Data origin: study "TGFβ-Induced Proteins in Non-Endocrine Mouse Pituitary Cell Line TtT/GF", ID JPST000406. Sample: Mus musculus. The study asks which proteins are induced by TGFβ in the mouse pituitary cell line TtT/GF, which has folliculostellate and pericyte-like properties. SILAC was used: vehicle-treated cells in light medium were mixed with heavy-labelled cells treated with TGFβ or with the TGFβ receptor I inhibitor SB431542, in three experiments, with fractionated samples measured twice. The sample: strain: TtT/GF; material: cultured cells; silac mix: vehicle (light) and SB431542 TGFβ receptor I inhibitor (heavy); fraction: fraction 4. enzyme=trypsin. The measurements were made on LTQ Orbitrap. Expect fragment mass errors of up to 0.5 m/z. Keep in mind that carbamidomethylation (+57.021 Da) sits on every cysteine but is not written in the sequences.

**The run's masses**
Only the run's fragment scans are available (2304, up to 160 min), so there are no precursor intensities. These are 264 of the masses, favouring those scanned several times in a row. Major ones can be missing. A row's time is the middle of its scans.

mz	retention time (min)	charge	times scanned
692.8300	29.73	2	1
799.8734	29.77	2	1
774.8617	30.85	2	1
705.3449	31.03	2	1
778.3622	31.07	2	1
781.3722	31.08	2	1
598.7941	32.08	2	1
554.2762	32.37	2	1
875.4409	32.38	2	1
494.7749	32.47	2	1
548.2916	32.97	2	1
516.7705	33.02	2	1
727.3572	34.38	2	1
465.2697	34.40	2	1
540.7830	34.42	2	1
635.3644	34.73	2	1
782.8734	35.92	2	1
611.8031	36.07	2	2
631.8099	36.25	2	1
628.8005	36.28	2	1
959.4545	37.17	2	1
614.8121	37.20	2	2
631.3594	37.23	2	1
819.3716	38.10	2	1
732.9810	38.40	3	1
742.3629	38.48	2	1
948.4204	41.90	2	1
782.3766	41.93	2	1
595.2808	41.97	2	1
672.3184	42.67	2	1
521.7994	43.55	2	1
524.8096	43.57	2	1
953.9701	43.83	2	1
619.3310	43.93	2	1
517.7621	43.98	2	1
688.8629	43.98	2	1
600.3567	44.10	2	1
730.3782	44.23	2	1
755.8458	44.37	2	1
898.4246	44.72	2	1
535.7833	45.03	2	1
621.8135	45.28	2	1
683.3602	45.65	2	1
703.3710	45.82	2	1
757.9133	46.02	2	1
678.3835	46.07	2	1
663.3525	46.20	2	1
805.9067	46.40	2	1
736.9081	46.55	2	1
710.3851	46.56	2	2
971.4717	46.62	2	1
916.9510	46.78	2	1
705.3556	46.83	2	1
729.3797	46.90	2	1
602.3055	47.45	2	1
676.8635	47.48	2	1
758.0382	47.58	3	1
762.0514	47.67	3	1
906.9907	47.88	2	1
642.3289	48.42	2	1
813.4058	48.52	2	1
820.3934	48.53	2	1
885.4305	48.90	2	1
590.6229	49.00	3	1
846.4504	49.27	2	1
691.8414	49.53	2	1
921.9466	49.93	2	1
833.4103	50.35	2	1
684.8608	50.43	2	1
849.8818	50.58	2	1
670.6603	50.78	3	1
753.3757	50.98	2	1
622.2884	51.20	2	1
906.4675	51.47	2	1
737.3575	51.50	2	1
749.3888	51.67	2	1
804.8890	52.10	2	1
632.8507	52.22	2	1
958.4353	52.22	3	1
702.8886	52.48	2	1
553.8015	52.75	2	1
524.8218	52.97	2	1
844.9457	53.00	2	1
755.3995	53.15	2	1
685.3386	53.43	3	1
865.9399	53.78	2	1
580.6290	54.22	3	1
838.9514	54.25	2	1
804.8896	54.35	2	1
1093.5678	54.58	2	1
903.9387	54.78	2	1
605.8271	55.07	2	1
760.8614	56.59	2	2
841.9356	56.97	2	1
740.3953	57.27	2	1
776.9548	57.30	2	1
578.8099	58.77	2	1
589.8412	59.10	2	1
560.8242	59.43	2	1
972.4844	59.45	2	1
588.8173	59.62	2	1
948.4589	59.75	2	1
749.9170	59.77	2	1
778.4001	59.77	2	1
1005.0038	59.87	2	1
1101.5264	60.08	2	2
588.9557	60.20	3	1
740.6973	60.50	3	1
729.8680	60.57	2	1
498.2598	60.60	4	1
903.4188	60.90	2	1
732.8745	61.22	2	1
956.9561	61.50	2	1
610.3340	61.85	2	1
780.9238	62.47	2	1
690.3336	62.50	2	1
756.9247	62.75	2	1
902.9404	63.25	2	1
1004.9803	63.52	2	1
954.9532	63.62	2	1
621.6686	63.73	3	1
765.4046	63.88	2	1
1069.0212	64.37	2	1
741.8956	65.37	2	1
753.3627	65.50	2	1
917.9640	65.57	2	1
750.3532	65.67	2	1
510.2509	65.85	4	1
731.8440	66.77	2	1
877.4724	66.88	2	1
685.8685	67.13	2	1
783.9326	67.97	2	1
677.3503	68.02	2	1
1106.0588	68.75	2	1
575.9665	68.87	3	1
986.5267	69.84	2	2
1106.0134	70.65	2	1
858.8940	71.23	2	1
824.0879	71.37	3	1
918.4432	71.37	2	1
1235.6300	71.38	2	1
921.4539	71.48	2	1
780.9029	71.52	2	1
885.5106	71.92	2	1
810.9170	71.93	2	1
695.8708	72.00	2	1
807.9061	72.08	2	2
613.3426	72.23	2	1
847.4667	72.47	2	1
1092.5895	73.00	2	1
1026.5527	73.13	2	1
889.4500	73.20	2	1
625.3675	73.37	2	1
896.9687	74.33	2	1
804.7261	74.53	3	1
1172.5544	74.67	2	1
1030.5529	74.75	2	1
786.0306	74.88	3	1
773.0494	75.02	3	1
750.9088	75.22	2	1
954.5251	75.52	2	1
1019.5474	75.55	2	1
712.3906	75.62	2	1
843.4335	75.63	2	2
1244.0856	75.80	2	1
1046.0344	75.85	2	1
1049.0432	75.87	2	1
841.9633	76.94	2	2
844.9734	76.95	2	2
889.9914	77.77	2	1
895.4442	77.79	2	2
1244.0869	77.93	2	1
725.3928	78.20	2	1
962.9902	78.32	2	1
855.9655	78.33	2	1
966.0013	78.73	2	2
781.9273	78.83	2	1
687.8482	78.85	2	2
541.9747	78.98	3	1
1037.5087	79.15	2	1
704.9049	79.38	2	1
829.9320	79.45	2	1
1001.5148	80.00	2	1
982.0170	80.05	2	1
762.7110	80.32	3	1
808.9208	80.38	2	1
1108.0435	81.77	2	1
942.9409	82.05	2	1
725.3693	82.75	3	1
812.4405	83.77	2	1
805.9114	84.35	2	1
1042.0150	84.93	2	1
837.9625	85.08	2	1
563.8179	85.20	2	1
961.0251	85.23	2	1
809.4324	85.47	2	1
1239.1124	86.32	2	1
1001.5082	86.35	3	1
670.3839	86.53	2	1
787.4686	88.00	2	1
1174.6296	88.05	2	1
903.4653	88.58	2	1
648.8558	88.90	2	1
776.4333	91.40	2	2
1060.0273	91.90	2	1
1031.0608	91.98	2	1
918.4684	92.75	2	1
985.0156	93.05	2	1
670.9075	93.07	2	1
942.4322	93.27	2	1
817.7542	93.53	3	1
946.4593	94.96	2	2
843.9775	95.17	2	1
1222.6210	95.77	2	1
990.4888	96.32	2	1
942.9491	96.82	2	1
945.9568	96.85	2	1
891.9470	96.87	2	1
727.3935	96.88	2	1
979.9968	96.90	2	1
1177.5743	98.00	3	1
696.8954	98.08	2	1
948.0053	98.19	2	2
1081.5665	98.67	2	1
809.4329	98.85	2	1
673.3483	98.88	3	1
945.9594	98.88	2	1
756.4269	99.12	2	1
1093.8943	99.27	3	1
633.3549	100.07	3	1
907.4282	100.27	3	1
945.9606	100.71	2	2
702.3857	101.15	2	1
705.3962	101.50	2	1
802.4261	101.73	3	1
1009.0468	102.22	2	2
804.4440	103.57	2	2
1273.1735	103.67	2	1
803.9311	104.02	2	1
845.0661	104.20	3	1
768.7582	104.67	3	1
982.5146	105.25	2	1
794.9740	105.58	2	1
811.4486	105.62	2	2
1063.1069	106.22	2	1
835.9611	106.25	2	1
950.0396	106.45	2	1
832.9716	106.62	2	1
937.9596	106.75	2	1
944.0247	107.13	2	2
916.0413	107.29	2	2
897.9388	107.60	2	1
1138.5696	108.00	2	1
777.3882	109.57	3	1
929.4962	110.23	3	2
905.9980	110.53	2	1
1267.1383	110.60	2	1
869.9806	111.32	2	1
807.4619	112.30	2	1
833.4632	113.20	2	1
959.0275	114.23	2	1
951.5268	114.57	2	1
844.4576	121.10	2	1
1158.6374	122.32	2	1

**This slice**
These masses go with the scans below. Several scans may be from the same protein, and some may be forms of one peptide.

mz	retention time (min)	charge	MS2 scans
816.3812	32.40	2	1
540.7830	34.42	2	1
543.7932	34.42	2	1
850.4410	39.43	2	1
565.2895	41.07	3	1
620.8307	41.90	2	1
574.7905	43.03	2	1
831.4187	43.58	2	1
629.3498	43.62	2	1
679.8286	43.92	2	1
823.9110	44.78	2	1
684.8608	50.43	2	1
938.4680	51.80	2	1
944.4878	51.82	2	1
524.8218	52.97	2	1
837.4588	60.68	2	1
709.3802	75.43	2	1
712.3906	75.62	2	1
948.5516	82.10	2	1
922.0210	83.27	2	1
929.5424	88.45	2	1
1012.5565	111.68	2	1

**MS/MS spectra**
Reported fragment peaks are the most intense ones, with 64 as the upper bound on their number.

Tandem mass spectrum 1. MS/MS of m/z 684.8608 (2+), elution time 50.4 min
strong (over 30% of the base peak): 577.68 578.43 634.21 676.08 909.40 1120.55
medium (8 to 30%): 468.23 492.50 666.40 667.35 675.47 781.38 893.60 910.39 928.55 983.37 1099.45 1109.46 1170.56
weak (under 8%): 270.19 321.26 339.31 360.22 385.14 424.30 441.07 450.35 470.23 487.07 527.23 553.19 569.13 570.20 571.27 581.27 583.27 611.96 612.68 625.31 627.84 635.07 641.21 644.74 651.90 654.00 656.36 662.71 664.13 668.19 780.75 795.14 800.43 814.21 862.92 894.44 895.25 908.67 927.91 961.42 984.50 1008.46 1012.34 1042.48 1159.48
Peptide call: TPAGNFVTLEEGK[+6.0201] (99%)
Source protein: Nicotinamide phosphoribosyltransferase (Nampt, Q99KQ4)
Fragment matches: b3 at 270.19, b5 at 441.07, y4 at 468.23, b6-H2O at 570.20, y5 at 581.27, y12²⁺ at 634.21, precursor-H2O²⁺ at 676.08, y7 at 781.38, y8 at 928.55, y9 at 1042.48, y10 at 1099.45, b11 at 1159.48, y11 at 1170.56

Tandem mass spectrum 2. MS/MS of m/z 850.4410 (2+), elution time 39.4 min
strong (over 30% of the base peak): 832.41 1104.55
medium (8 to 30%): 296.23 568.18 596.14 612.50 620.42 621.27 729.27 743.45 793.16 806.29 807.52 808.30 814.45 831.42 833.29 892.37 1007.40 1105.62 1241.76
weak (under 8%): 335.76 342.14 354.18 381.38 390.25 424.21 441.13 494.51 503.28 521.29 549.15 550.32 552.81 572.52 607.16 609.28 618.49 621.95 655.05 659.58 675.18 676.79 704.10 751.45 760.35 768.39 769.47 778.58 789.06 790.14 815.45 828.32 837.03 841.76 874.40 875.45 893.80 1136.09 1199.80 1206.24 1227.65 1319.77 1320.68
Peptide call: LESEHPDQAQAILSR[+6.0201] (99%)
Source protein: Spectrin beta chain, non-erythrocytic 1 (Sptbn1, Q62261)
Fragment matches: y3 at 381.38, b4-H2O at 441.13, y10²⁺ at 552.81, a5 or b10²⁺ at 568.18, b5 at 596.14, y11-H2O²⁺ at 612.50, b6-H2O at 675.18, y13²⁺ at 729.27, b7-H2O at 790.14, y8-H2O at 874.40, y8 at 892.37, b9 or y9 at 1007.40, y10 at 1104.55, y10 isotope at 1105.62, y11 at 1241.76, b12 at 1319.77, b12 isotope at 1320.68

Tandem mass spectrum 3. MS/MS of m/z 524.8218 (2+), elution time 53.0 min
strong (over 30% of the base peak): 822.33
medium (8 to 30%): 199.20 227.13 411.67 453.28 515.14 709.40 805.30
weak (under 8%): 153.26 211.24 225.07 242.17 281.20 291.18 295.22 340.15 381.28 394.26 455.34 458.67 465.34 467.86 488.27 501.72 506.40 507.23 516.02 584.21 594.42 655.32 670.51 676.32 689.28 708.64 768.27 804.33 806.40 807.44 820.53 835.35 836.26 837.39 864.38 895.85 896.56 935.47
Peptide call: LLIDEAIQK[+6.0201] (99%)
Source protein: Serine--tRNA ligase, cytoplasmic (Sars1, P26638)
Fragment matches: a2 at 199.20, b2 at 227.13, b3 at 340.15, y3 at 394.26, y7²⁺ at 411.67, y4 at 465.34, y5 at 594.42, b6 at 655.32, y6 at 709.40, b7 at 768.27, y7-NH3 at 805.30, y7 at 822.33, b8 at 896.56, y8 at 935.47

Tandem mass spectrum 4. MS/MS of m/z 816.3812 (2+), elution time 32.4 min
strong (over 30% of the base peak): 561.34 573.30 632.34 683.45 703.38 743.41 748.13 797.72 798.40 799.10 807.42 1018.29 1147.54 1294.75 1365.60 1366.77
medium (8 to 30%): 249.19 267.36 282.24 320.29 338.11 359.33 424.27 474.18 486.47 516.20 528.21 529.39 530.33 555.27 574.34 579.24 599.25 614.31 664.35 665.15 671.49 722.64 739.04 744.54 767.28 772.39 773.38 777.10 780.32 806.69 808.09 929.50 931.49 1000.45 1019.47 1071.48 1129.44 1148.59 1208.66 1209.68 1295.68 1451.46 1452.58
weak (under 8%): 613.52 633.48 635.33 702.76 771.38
Peptide call: HEAFESDLAAHQDR[+6.0201] (99%)
Source protein: Alpha-actinin-4 (Actn4, P57780) (or a close relative)
Fragment matches: b2-H2O at 249.19, b3-H2O at 320.29, b3 at 338.11, y3 at 424.27, y4 at 561.34, b5 at 614.31, y5 at 632.34, y5 isotope at 633.48, y12²⁺ at 683.45, y6 at 703.38, y13-H2O²⁺ at 739.04, y13²⁺ at 748.13, b7-H2O or y7-H2O at 798.40, precursor-H2O²⁺ at 807.42, b8 at 929.50, y8 at 931.49, b9 at 1000.45, b10 at 1071.48, y10 at 1147.54, y10 isotope at 1148.59, b11 at 1208.66, b11 isotope at 1209.68, y11 at 1294.75, y11 isotope at 1295.68, y12 at 1365.60, y12 isotope at 1366.77

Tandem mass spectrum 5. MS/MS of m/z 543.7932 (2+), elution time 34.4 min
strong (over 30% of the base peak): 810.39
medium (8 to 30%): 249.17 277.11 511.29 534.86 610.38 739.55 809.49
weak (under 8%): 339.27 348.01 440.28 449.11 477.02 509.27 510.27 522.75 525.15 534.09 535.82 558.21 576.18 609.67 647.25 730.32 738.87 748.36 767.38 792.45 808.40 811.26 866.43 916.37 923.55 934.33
Peptide call: YLAEVATGEK[+6.0201] (99%)
Source protein: 14-3-3 protein gamma (Ywhag, P61982)
Fragment matches: a2 at 249.17, b2 at 277.11, y3 at 339.27, b3 at 348.01, y4 at 440.28, b4 at 477.02, y5 at 511.29, precursor-H2O²⁺ at 534.86, b5 at 576.18, y6 at 610.38, b6 at 647.25, y7 at 739.55, b7 at 748.36, y8 at 810.39, y8 isotope at 811.26, b9 at 934.33

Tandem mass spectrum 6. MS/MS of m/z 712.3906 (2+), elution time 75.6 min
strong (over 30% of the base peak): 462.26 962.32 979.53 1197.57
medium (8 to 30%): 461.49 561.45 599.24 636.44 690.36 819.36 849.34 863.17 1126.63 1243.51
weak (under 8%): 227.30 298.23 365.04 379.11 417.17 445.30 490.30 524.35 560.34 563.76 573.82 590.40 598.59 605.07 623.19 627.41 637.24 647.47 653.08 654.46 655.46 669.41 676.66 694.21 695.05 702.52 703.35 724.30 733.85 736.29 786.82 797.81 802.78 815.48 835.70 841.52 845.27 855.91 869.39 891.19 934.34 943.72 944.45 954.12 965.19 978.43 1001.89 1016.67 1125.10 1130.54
Peptide call: LIAFCEEVPALR[+6.0201] (99%)
Source protein: Interferon-activable protein 204 (Ifi204, P0DOV2)
Fragment matches: b2 at 227.30, b3 at 298.23, y3 at 365.04, a4 at 417.17, y4 at 462.26, y8²⁺ at 490.30, y5 at 561.45, y9²⁺ at 563.76, y10²⁺ at 599.24, b5 at 605.07, y6 at 690.36, precursor-H2O²⁺ at 703.35, y7 at 819.36, b7-H2O at 845.27, b7 at 863.17, b8-H2O at 944.45, b8 at 962.32, y8 at 979.53, y9 at 1126.63, b10 at 1130.54, y10 at 1197.57, b11 at 1243.51

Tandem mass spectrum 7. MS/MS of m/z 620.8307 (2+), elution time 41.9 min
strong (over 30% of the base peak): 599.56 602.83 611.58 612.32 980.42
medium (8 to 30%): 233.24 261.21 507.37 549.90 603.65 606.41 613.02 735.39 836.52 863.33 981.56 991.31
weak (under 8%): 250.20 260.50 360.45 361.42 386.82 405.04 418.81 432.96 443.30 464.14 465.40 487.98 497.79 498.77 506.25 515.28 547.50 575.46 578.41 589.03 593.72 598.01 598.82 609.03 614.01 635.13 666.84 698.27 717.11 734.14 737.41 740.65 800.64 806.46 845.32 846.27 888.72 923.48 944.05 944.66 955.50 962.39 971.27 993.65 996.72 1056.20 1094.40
Peptide call: FLGSTEVEQPK[+6.0201] (99%)
Source protein: PTB domain-containing engulfment adapter protein 1 (Gulp1, Q8K2A1)
Fragment matches: a2 or y2-NH3 at 233.24, y2 at 250.20, b2 at 261.21, b5 at 506.25, y4 at 507.37, y5 at 606.41, precursor-H2O²⁺ at 611.58, y6 at 735.39, y7 at 836.52, b8-H2O at 845.32, b8 at 863.33, y8 at 923.48, y9 at 980.42, y9 isotope at 981.56, b9 at 991.31

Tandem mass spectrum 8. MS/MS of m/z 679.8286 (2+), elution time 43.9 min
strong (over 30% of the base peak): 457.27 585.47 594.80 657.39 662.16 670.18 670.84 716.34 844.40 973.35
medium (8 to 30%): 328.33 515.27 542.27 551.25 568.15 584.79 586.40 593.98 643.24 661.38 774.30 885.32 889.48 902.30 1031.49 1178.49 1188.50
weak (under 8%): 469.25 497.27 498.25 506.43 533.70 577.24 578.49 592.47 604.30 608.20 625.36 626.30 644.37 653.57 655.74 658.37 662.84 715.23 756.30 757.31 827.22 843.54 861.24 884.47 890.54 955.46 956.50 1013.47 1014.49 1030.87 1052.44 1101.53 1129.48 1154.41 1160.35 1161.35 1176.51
Peptide call: GISQEQMQEFR[+6.0201] (99%)
Source protein: Alpha-actinin-4 (Actn4, P57780)
Fragment matches: y2 at 328.33, y3 at 457.27, b5-H2O at 497.27, b5-NH3 at 498.25, b5 at 515.27, y8-H2O²⁺ at 542.27, y8²⁺ at 551.25, y4 at 585.47, y4 isotope at 586.40, y9²⁺ at 594.80, b6-H2O at 625.36, b6-NH3 at 626.30, b6 at 643.24, b6 isotope at 644.37, precursor-H2O²⁺ at 670.84, y5 at 716.34, b7-H2O at 756.30, b7-NH3 at 757.31, b7 at 774.30, y6 at 844.40, b8-H2O at 884.47, b8-NH3 at 885.32, b8 at 902.30, y7-H2O at 955.46, y7-NH3 at 956.50, y7 at 973.35, b9-H2O at 1013.47, b9 at 1031.49, y8 at 1101.53, b10 at 1178.49, y9 at 1188.50

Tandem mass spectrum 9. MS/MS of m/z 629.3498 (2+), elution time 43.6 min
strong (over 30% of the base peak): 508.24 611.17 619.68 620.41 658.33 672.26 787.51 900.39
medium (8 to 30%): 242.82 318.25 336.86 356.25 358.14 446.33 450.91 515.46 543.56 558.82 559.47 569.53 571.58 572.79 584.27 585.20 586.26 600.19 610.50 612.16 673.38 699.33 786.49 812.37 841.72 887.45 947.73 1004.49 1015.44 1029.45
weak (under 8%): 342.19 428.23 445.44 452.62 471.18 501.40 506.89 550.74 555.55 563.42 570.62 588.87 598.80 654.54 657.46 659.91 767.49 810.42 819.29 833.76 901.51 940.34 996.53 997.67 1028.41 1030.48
Peptide call: LEDLEVIQHR[+6.0201] (99%)
Source protein: Spectrin beta chain, non-erythrocytic 1 (Sptbn1, Q62261)
Fragment matches: y2 at 318.25, b3 at 358.14, y3-H2O at 428.23, y3 at 446.33, y7²⁺ at 450.91, b4 at 471.18, y8²⁺ at 508.24, y4 at 559.47, y9²⁺ at 572.79, b5 at 600.19, precursor-H2O²⁺ at 620.41, y5 at 658.33, b6 at 699.33, y6 at 787.51, b7 at 812.37, y7 at 900.39, y7 isotope at 901.51, b8 at 940.34, y8-H2O at 997.67, y8 at 1015.44

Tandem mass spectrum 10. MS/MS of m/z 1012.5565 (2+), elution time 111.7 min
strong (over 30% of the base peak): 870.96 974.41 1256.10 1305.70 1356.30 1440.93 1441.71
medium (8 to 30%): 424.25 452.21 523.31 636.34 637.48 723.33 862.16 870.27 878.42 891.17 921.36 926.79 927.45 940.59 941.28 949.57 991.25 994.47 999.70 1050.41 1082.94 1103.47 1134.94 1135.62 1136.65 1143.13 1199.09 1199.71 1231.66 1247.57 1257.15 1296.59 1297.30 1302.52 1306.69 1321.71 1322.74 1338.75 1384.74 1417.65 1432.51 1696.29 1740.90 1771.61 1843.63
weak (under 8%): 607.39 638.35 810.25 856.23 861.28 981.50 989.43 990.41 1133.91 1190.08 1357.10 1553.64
Peptide call: AVLPLLDAQEPCYLLFR[+6.0201] (99%)
Source protein: Twinfilin-2 (Twf2, Q9Z0P5)
Fragment matches: y3-NH3 at 424.25, b6 at 607.39, y14²⁺ at 870.96, b9 at 921.36, y15²⁺ at 927.45, y7 at 974.41, b10 at 1050.41, y8 at 1103.47, y9 at 1231.66, y10 at 1302.52, y11 at 1417.65, y14 at 1740.90, b16 at 1843.63

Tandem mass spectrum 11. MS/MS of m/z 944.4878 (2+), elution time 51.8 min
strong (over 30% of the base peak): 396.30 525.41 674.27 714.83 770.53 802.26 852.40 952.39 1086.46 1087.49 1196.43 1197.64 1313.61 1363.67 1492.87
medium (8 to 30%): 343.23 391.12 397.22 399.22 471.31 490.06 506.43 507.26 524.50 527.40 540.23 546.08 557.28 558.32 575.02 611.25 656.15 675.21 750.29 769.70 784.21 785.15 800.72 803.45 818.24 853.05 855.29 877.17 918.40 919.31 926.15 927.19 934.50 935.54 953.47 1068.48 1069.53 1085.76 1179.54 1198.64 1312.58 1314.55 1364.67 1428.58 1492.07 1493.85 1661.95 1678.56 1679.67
Peptide call: ALFQDVQK[+6.0201]PSQDEWGK[+6.0201] (99%)
Source protein: Ferritin light chain 1 (Ftl1, P29391)
Fragment matches: y3 at 396.30, y3 isotope at 397.22, y4-H2O at 507.26, y4 at 525.41, b5-H2O at 557.28, b5 at 575.02, b6-H2O at 656.15, b6 at 674.27, b6 isotope at 675.21, y12²⁺ at 714.83, y6-H2O at 750.29, b7-H2O at 784.21, b7 at 802.26, b7 isotope at 803.45, y14²⁺ at 852.40, y7 at 855.29, b8-H2O at 918.40, y8 at 952.39, y8 isotope at 953.47, y9-H2O at 1068.48, y9-H2O isotope at 1069.53, y9 at 1086.46, y9 isotope at 1087.49, y11 at 1313.61, y11 isotope at 1314.55, b12 at 1363.67, b12 isotope at 1364.67, y12 at 1428.58, b13 at 1492.87, b13 isotope at 1493.85, b14 at 1678.56, b14 isotope at 1679.67

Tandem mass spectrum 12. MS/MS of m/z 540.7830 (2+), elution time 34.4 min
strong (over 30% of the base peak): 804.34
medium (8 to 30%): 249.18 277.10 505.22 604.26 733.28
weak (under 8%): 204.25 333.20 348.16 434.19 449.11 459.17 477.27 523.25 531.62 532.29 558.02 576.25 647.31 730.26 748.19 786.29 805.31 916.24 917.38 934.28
Against scan 5, this peptide measures about 6.02 Da lighter. The peaks in common include that scan's b2, b3, b4, b5, b6 and b9. Moved by the same mass: scan 5's y3 to 333.20, y4 to 434.19, y5 to 505.22, y6 to 604.26, y7 to 733.28.
Peptide call: YLAEVATGEK (99%)
Source protein: 14-3-3 protein gamma (Ywhag, P61982)
Fragment matches: a2 at 249.18, b2 at 277.10, y3 at 333.20, b3 at 348.16, y4 at 434.19, b4-H2O at 459.17, b4 at 477.27, y5 at 505.22, precursor-H2O²⁺ at 531.62, b5 at 576.25, y6 at 604.26, b6 at 647.31, y7 at 733.28, y8 at 804.34, b8 at 805.31, b9 at 934.28

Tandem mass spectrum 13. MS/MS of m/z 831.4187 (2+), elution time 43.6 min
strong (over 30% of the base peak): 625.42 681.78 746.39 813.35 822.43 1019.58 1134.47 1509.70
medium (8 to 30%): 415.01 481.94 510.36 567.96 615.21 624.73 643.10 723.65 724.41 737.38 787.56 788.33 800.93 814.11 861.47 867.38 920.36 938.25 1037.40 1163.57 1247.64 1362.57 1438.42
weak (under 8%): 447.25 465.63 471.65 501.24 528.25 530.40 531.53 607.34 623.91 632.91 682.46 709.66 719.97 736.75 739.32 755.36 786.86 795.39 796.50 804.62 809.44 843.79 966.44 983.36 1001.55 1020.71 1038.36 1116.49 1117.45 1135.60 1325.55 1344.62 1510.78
Peptide call: AVEDIDGTHVCQLAK[+6.0201] (99%)
Source protein: Integrin beta-4 (Itgb4, A2A863)
Fragment matches: b4 at 415.01, y4-H2O at 447.25, y8²⁺ at 481.94, b5 at 528.25, y10²⁺ at 567.96, y5-H2O at 607.34, a6 at 615.21, y11²⁺ at 624.73, y5 at 625.42, b6 at 643.10, y12²⁺ at 681.78, y6 at 724.41, y13-H2O²⁺ at 737.38, y13²⁺ at 746.39, precursor-H2O²⁺ at 822.43, y7 at 861.47, b9-H2O at 920.36, b9 at 938.25, y9-H2O at 1001.55, y9 at 1019.58, y9 isotope at 1020.71, b10 at 1037.40, b10 isotope at 1038.36, y10-H2O at 1116.49, y10 at 1134.47, y10 isotope at 1135.60, y11 at 1247.64, b12 at 1325.55, y12-H2O at 1344.62, y12 at 1362.57, b13 at 1438.42, b14 at 1509.70, b14 isotope at 1510.78

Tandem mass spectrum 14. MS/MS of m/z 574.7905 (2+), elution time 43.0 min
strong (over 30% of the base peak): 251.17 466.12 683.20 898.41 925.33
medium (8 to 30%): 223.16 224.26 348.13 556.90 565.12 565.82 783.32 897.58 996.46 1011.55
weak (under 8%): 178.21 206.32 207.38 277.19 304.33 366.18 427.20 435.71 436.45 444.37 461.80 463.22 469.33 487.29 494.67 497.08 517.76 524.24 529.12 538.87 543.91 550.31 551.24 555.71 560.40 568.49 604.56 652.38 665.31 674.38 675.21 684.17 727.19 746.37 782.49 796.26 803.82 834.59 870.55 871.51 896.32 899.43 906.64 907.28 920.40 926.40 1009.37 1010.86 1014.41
Peptide call: HLDMADLEAK[+6.0201] (99%)
Source protein: 2-amino-3-ketobutyrate coenzyme A ligase, mitochondrial (Gcat, O88986)
Fragment matches: a2 at 223.16, b2 at 251.17, b3-H2O at 348.13, b3 at 366.18, y4 at 466.12, b4 at 497.08, precursor-H2O²⁺ at 565.82, y6 at 652.38, b6-H2O at 665.31, b6 at 683.20, b6 isotope at 684.17, y7 at 783.32, b7 at 796.26, y8 at 898.41, y8 isotope at 899.43, b8-H2O at 907.28, b8 at 925.33, b8 isotope at 926.40, b9 at 996.46, y9 at 1011.55

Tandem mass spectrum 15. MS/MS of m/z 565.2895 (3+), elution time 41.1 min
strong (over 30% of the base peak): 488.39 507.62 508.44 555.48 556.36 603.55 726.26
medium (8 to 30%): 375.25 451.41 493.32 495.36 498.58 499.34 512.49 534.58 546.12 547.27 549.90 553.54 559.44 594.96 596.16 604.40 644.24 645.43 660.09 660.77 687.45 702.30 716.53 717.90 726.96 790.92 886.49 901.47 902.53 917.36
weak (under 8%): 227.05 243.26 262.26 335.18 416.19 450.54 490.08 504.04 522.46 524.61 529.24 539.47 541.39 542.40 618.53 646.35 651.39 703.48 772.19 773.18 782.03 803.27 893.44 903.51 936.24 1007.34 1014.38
Compared with scan 2, this peptide measures about 6.02 Da lighter. Moved by the same mass, divided by the ion's charge: scan 2's y3 to 375.25, y8 to 886.49, y10²⁺ to 549.90, y13²⁺ to 726.26.
Peptide call: LESEHPDQAQAILSR (99%)
Source protein: Spectrin beta chain, non-erythrocytic 1 (Sptbn1, Q62261)
Fragment matches: b2 at 243.26, y2 at 262.26, y3 at 375.25, y4 at 488.39, b9-H2O²⁺ at 495.36, y5-NH3 at 542.40, y10²⁺ at 549.90, y5 at 559.44, b11-H2O²⁺ at 594.96, b11²⁺ at 603.55, y11²⁺ at 618.53, b12-H2O²⁺ at 651.39, b12²⁺ at 660.77, y6 at 687.45, y13²⁺ at 726.26, y14²⁺ at 790.92, y8 at 886.49, b9 at 1007.34

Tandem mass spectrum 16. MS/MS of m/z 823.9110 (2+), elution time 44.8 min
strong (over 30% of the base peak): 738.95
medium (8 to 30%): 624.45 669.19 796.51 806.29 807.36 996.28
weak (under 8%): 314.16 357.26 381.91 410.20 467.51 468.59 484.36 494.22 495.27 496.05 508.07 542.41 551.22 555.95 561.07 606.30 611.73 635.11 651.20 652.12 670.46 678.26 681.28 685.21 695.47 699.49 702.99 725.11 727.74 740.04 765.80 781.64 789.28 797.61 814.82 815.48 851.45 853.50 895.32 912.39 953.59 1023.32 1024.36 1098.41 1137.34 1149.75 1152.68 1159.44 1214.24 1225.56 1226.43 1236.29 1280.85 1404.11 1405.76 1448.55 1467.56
Peptide call: VAPGYYTVTAEQDAR[+6.0201] (99%)
Source protein: Integrin beta-4 (Itgb4, A2A863)
Fragment matches: y4 at 495.27, y5-H2O at 606.30, y5 at 624.45, b6 at 651.20, y6-NH3 at 678.26, y6 at 695.47, y13²⁺ at 738.95, y7 at 796.51, y7 isotope at 797.61, b8 at 851.45, y9 at 996.28, y10 at 1159.44, b14-H2O at 1448.55

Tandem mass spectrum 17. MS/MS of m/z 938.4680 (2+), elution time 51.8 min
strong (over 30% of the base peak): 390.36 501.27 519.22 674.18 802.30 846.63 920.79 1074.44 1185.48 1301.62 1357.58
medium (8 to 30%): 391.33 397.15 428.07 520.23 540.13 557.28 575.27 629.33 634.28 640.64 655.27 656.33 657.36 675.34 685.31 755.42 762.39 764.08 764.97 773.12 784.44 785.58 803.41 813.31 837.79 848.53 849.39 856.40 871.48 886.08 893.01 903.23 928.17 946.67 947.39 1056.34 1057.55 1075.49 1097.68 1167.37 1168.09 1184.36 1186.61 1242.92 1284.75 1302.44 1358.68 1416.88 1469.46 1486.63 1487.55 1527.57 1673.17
Relative to scan 11, the neutral mass is about 12.04 Da lighter. Shared peaks include scan 11's b5, b6 and b7. Moved by the same mass, divided by the ion's charge: that scan's y9 to 1074.44, y11 to 1301.62, y12 to 1416.88, y14²⁺ to 846.63.
Peptide call: ALFQDVQKPSQDEWGK (98%)
Source protein: Ferritin light chain 1 (Ftl1, P29391)
Fragment matches: y3 at 390.36, y4-H2O at 501.27, y4 at 519.22, y4 isotope at 520.23, b5-H2O at 557.28, b5 at 575.27, y5 at 634.28, b6-H2O at 656.33, b6 at 674.18, b6 isotope at 675.34, y6 at 762.39, y13²⁺ at 773.12, b7-H2O at 784.44, b7 at 802.30, b7 isotope at 803.41, y14²⁺ at 846.63, y7 at 849.39, y15²⁺ at 903.23, y9 at 1074.44, y9 isotope at 1075.49, b10-NH3 at 1097.68, y10-NH3 at 1185.48, y10-NH3 isotope at 1186.61, y11 at 1301.62, y11 isotope at 1302.44, b12 at 1357.58, b12 isotope at 1358.68, y12 at 1416.88, b13 at 1486.63, b13 isotope at 1487.55

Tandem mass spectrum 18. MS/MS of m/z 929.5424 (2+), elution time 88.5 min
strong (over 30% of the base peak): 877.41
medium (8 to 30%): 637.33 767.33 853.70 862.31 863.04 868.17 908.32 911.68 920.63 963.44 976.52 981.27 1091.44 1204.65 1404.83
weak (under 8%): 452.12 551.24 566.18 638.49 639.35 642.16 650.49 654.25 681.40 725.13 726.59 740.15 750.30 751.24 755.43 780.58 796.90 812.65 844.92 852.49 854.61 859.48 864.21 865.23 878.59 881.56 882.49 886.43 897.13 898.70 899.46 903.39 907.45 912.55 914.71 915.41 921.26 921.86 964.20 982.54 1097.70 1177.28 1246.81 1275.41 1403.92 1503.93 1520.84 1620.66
Peptide call: QLLVEAIDVPVGTATLGR[+6.0201] (99%)
Source protein: Integrin beta-4 (Itgb4, A2A863)
Fragment matches: y4 at 452.12, b5-NH3 at 566.18, b6-NH3 at 637.33, b6 at 654.25, y7 at 681.40, b7-NH3 at 750.30, b7-NH3 isotope at 751.24, b7 at 767.33, y8 at 780.58, y9-H2O at 859.48, y9 at 877.41, y9 isotope at 878.59, b8 at 882.49, precursor-H2O²⁺ at 920.63, b9-H2O at 963.44, y10 at 976.52, b9 at 981.27, y11 at 1091.44, y12 at 1204.65, y14 at 1404.83, y15 at 1503.93, b16 at 1620.66

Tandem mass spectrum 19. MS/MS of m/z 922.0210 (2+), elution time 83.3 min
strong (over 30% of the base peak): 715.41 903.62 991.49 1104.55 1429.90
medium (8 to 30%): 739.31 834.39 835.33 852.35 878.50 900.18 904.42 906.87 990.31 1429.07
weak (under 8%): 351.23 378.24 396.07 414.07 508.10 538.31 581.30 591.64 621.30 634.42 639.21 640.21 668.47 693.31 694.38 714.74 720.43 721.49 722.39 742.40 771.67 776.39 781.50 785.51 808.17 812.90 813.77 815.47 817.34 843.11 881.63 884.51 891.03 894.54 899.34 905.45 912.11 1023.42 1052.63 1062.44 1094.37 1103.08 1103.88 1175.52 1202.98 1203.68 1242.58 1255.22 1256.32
Peptide call: VNSLPEVLPILNSNEAK[+6.0201] (99%)
Source protein: Integrin alpha-6 (Itga6, Q61739)
Fragment matches: b4-H2O at 396.07, b4 at 414.07, b6 at 640.21, y6 at 668.47, y13²⁺ at 715.41, b7 at 739.31, y7 at 781.50, y15²⁺ at 815.47, b8-H2O at 834.39, b8-NH3 at 835.33, b8 at 852.35, y8 at 894.54, y9 at 991.49, b10 at 1062.44, y10 at 1104.55, b11 at 1175.52, y11 at 1203.68, y13 at 1429.90

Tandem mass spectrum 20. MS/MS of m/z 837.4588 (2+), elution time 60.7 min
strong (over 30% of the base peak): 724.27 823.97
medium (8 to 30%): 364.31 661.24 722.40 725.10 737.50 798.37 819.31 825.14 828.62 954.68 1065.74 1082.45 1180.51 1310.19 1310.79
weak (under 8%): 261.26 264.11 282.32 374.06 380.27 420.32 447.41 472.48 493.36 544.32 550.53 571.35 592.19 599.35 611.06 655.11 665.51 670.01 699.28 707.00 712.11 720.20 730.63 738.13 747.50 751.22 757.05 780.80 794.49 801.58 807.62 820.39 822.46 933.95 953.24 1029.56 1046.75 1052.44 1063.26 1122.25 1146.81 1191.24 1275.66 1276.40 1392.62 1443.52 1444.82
Peptide call: LLHEVQELTTEVEK[+6.0201] (99%)
Source protein: Dynactin subunit 2 (Dctn2, Q99KJ8)
Fragment matches: y2-H2O at 264.11, b3 at 364.31, b5 at 592.19, y5 at 611.06, y6 at 712.11, b6 at 720.20, y12²⁺ at 724.27, y13²⁺ at 780.80, precursor-H2O²⁺ at 828.62, y8 at 954.68, y9 at 1082.45, b11-H2O at 1275.66, b11-NH3 at 1276.40, y11 at 1310.79, b12 at 1392.62

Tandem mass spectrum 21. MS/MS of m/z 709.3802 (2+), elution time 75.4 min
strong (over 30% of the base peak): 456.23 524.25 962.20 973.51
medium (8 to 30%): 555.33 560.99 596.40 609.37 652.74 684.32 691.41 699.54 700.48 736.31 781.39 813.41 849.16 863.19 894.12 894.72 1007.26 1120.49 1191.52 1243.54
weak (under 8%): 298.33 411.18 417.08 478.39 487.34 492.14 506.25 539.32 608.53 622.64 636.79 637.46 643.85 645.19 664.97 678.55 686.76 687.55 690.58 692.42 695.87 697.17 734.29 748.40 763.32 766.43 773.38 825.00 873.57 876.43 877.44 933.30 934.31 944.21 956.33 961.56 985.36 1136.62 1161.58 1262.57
Against scan 6, the neutral mass is about 6.02 Da lighter. The peaks in common include that scan's b11. Shifted by that mass: that scan's y4 to 456.23, y5 to 555.33, y6 to 684.32, y7 to 813.41, y8 to 973.51.
Peptide call: LIAFCEEVPALR (99%)
Source protein: Interferon-activable protein 204 (Ifi204, P0DOV2)
Fragment matches: y4 at 456.23, y8²⁺ at 487.34, y5 at 555.33, y9²⁺ at 560.99, y10²⁺ at 596.40, y11²⁺ at 652.74, y6 at 684.32, b6 at 734.29, y7 at 813.41, y8-NH3 at 956.33, y8 at 973.51, y9 at 1120.49, y10 at 1191.52, b11 at 1243.54

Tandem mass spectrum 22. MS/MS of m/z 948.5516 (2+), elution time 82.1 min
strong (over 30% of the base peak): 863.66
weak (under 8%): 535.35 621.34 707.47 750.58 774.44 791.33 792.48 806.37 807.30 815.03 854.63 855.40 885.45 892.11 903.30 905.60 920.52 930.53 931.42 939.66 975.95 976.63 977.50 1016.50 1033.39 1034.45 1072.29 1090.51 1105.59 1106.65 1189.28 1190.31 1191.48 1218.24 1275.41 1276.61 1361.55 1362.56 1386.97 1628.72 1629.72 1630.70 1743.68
Peptide call: LGPPQQGLELGVGDGVLLK[+6.0201] (99%)
Source protein: DNA ligase 1 (Lig1, P37913)
Fragment matches: y5 at 535.35, b6 at 621.34, y7 at 707.47, y17-H2O²⁺ at 854.63, y9 or y17²⁺ at 863.66, y18²⁺ at 892.11, b9 at 920.52, y10 at 976.63, y10 isotope at 977.50, b10 at 1033.39, b10 isotope at 1034.45, b11 at 1090.51, y11 at 1105.59, y11 isotope at 1106.65, b14 at 1361.55, b14 isotope at 1362.56, y16 at 1628.72, y16 isotope at 1629.72

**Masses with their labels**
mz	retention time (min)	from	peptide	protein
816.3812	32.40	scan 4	HEAFESDLAAHQDR[+6.0201]	Actn4 (or a close relative)
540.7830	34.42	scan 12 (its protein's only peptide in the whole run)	YLAEVATGEK	Ywhag (rests on one peptide)
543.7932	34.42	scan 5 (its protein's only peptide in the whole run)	YLAEVATGEK[+6.0201]	Ywhag (rests on one peptide)
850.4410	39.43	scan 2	LESEHPDQAQAILSR[+6.0201]	Sptbn1
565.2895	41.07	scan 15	LESEHPDQAQAILSR	Sptbn1
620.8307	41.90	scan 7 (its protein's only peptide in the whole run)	FLGSTEVEQPK[+6.0201]	Gulp1 (rests on one peptide)
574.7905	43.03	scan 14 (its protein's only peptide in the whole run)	HLDMADLEAK[+6.0201]	Gcat (rests on one peptide)
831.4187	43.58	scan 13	AVEDIDGTHVCQLAK[+6.0201]	Itgb4
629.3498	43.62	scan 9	LEDLEVIQHR[+6.0201]	Sptbn1
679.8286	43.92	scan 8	GISQEQMQEFR[+6.0201]	Actn4
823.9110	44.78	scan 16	VAPGYYTVTAEQDAR[+6.0201]	Itgb4
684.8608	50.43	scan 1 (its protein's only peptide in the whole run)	TPAGNFVTLEEGK[+6.0201]	Nampt (rests on one peptide)
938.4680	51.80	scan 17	ALFQDVQKPSQDEWGK	Ftl1
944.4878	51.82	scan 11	ALFQDVQK[+6.0201]PSQDEWGK[+6.0201]	Ftl1
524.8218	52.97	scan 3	LLIDEAIQK[+6.0201]	Sars1
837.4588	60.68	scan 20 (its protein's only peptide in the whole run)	LLHEVQELTTEVEK[+6.0201]	Dctn2 (rests on one peptide)
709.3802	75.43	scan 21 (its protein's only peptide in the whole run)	LIAFCEEVPALR	Ifi204 (rests on one peptide)
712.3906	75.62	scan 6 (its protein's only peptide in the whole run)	LIAFCEEVPALR[+6.0201]	Ifi204 (rests on one peptide)
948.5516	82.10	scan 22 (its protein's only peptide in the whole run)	LGPPQQGLELGVGDGVLLK[+6.0201]	Lig1 (rests on one peptide)
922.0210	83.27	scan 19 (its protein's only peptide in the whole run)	VNSLPEVLPILNSNEAK[+6.0201]	Itga6 (rests on one peptide)
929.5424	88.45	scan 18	QLLVEAIDVPVGTATLGR[+6.0201]	Itgb4
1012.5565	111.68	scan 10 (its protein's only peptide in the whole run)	AVLPLLDAQEPCYLLFR[+6.0201]	Twf2 (rests on one peptide)

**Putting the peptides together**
- Scans 2, 9 and 15: 2 peptides of Spectrin beta chain, non-erythrocytic 1 (Sptbn1, Q62261). These scans cover residues 881-890 and 1022-1036 of its 2363 residues.
- Scans 4 and 8: 2 peptides of Alpha-actinin-4 (Actn4, P57780). These scans cover residues 457-470 and 762-772 of its 912 residues. 1 of the peptides could also come from a close relative.
- Scans 13, 16 and 18: 3 peptides of Integrin beta-4 (Itgb4, A2A863). These scans cover residues 415-429, 918-932 and 961-978 of its 1818 residues.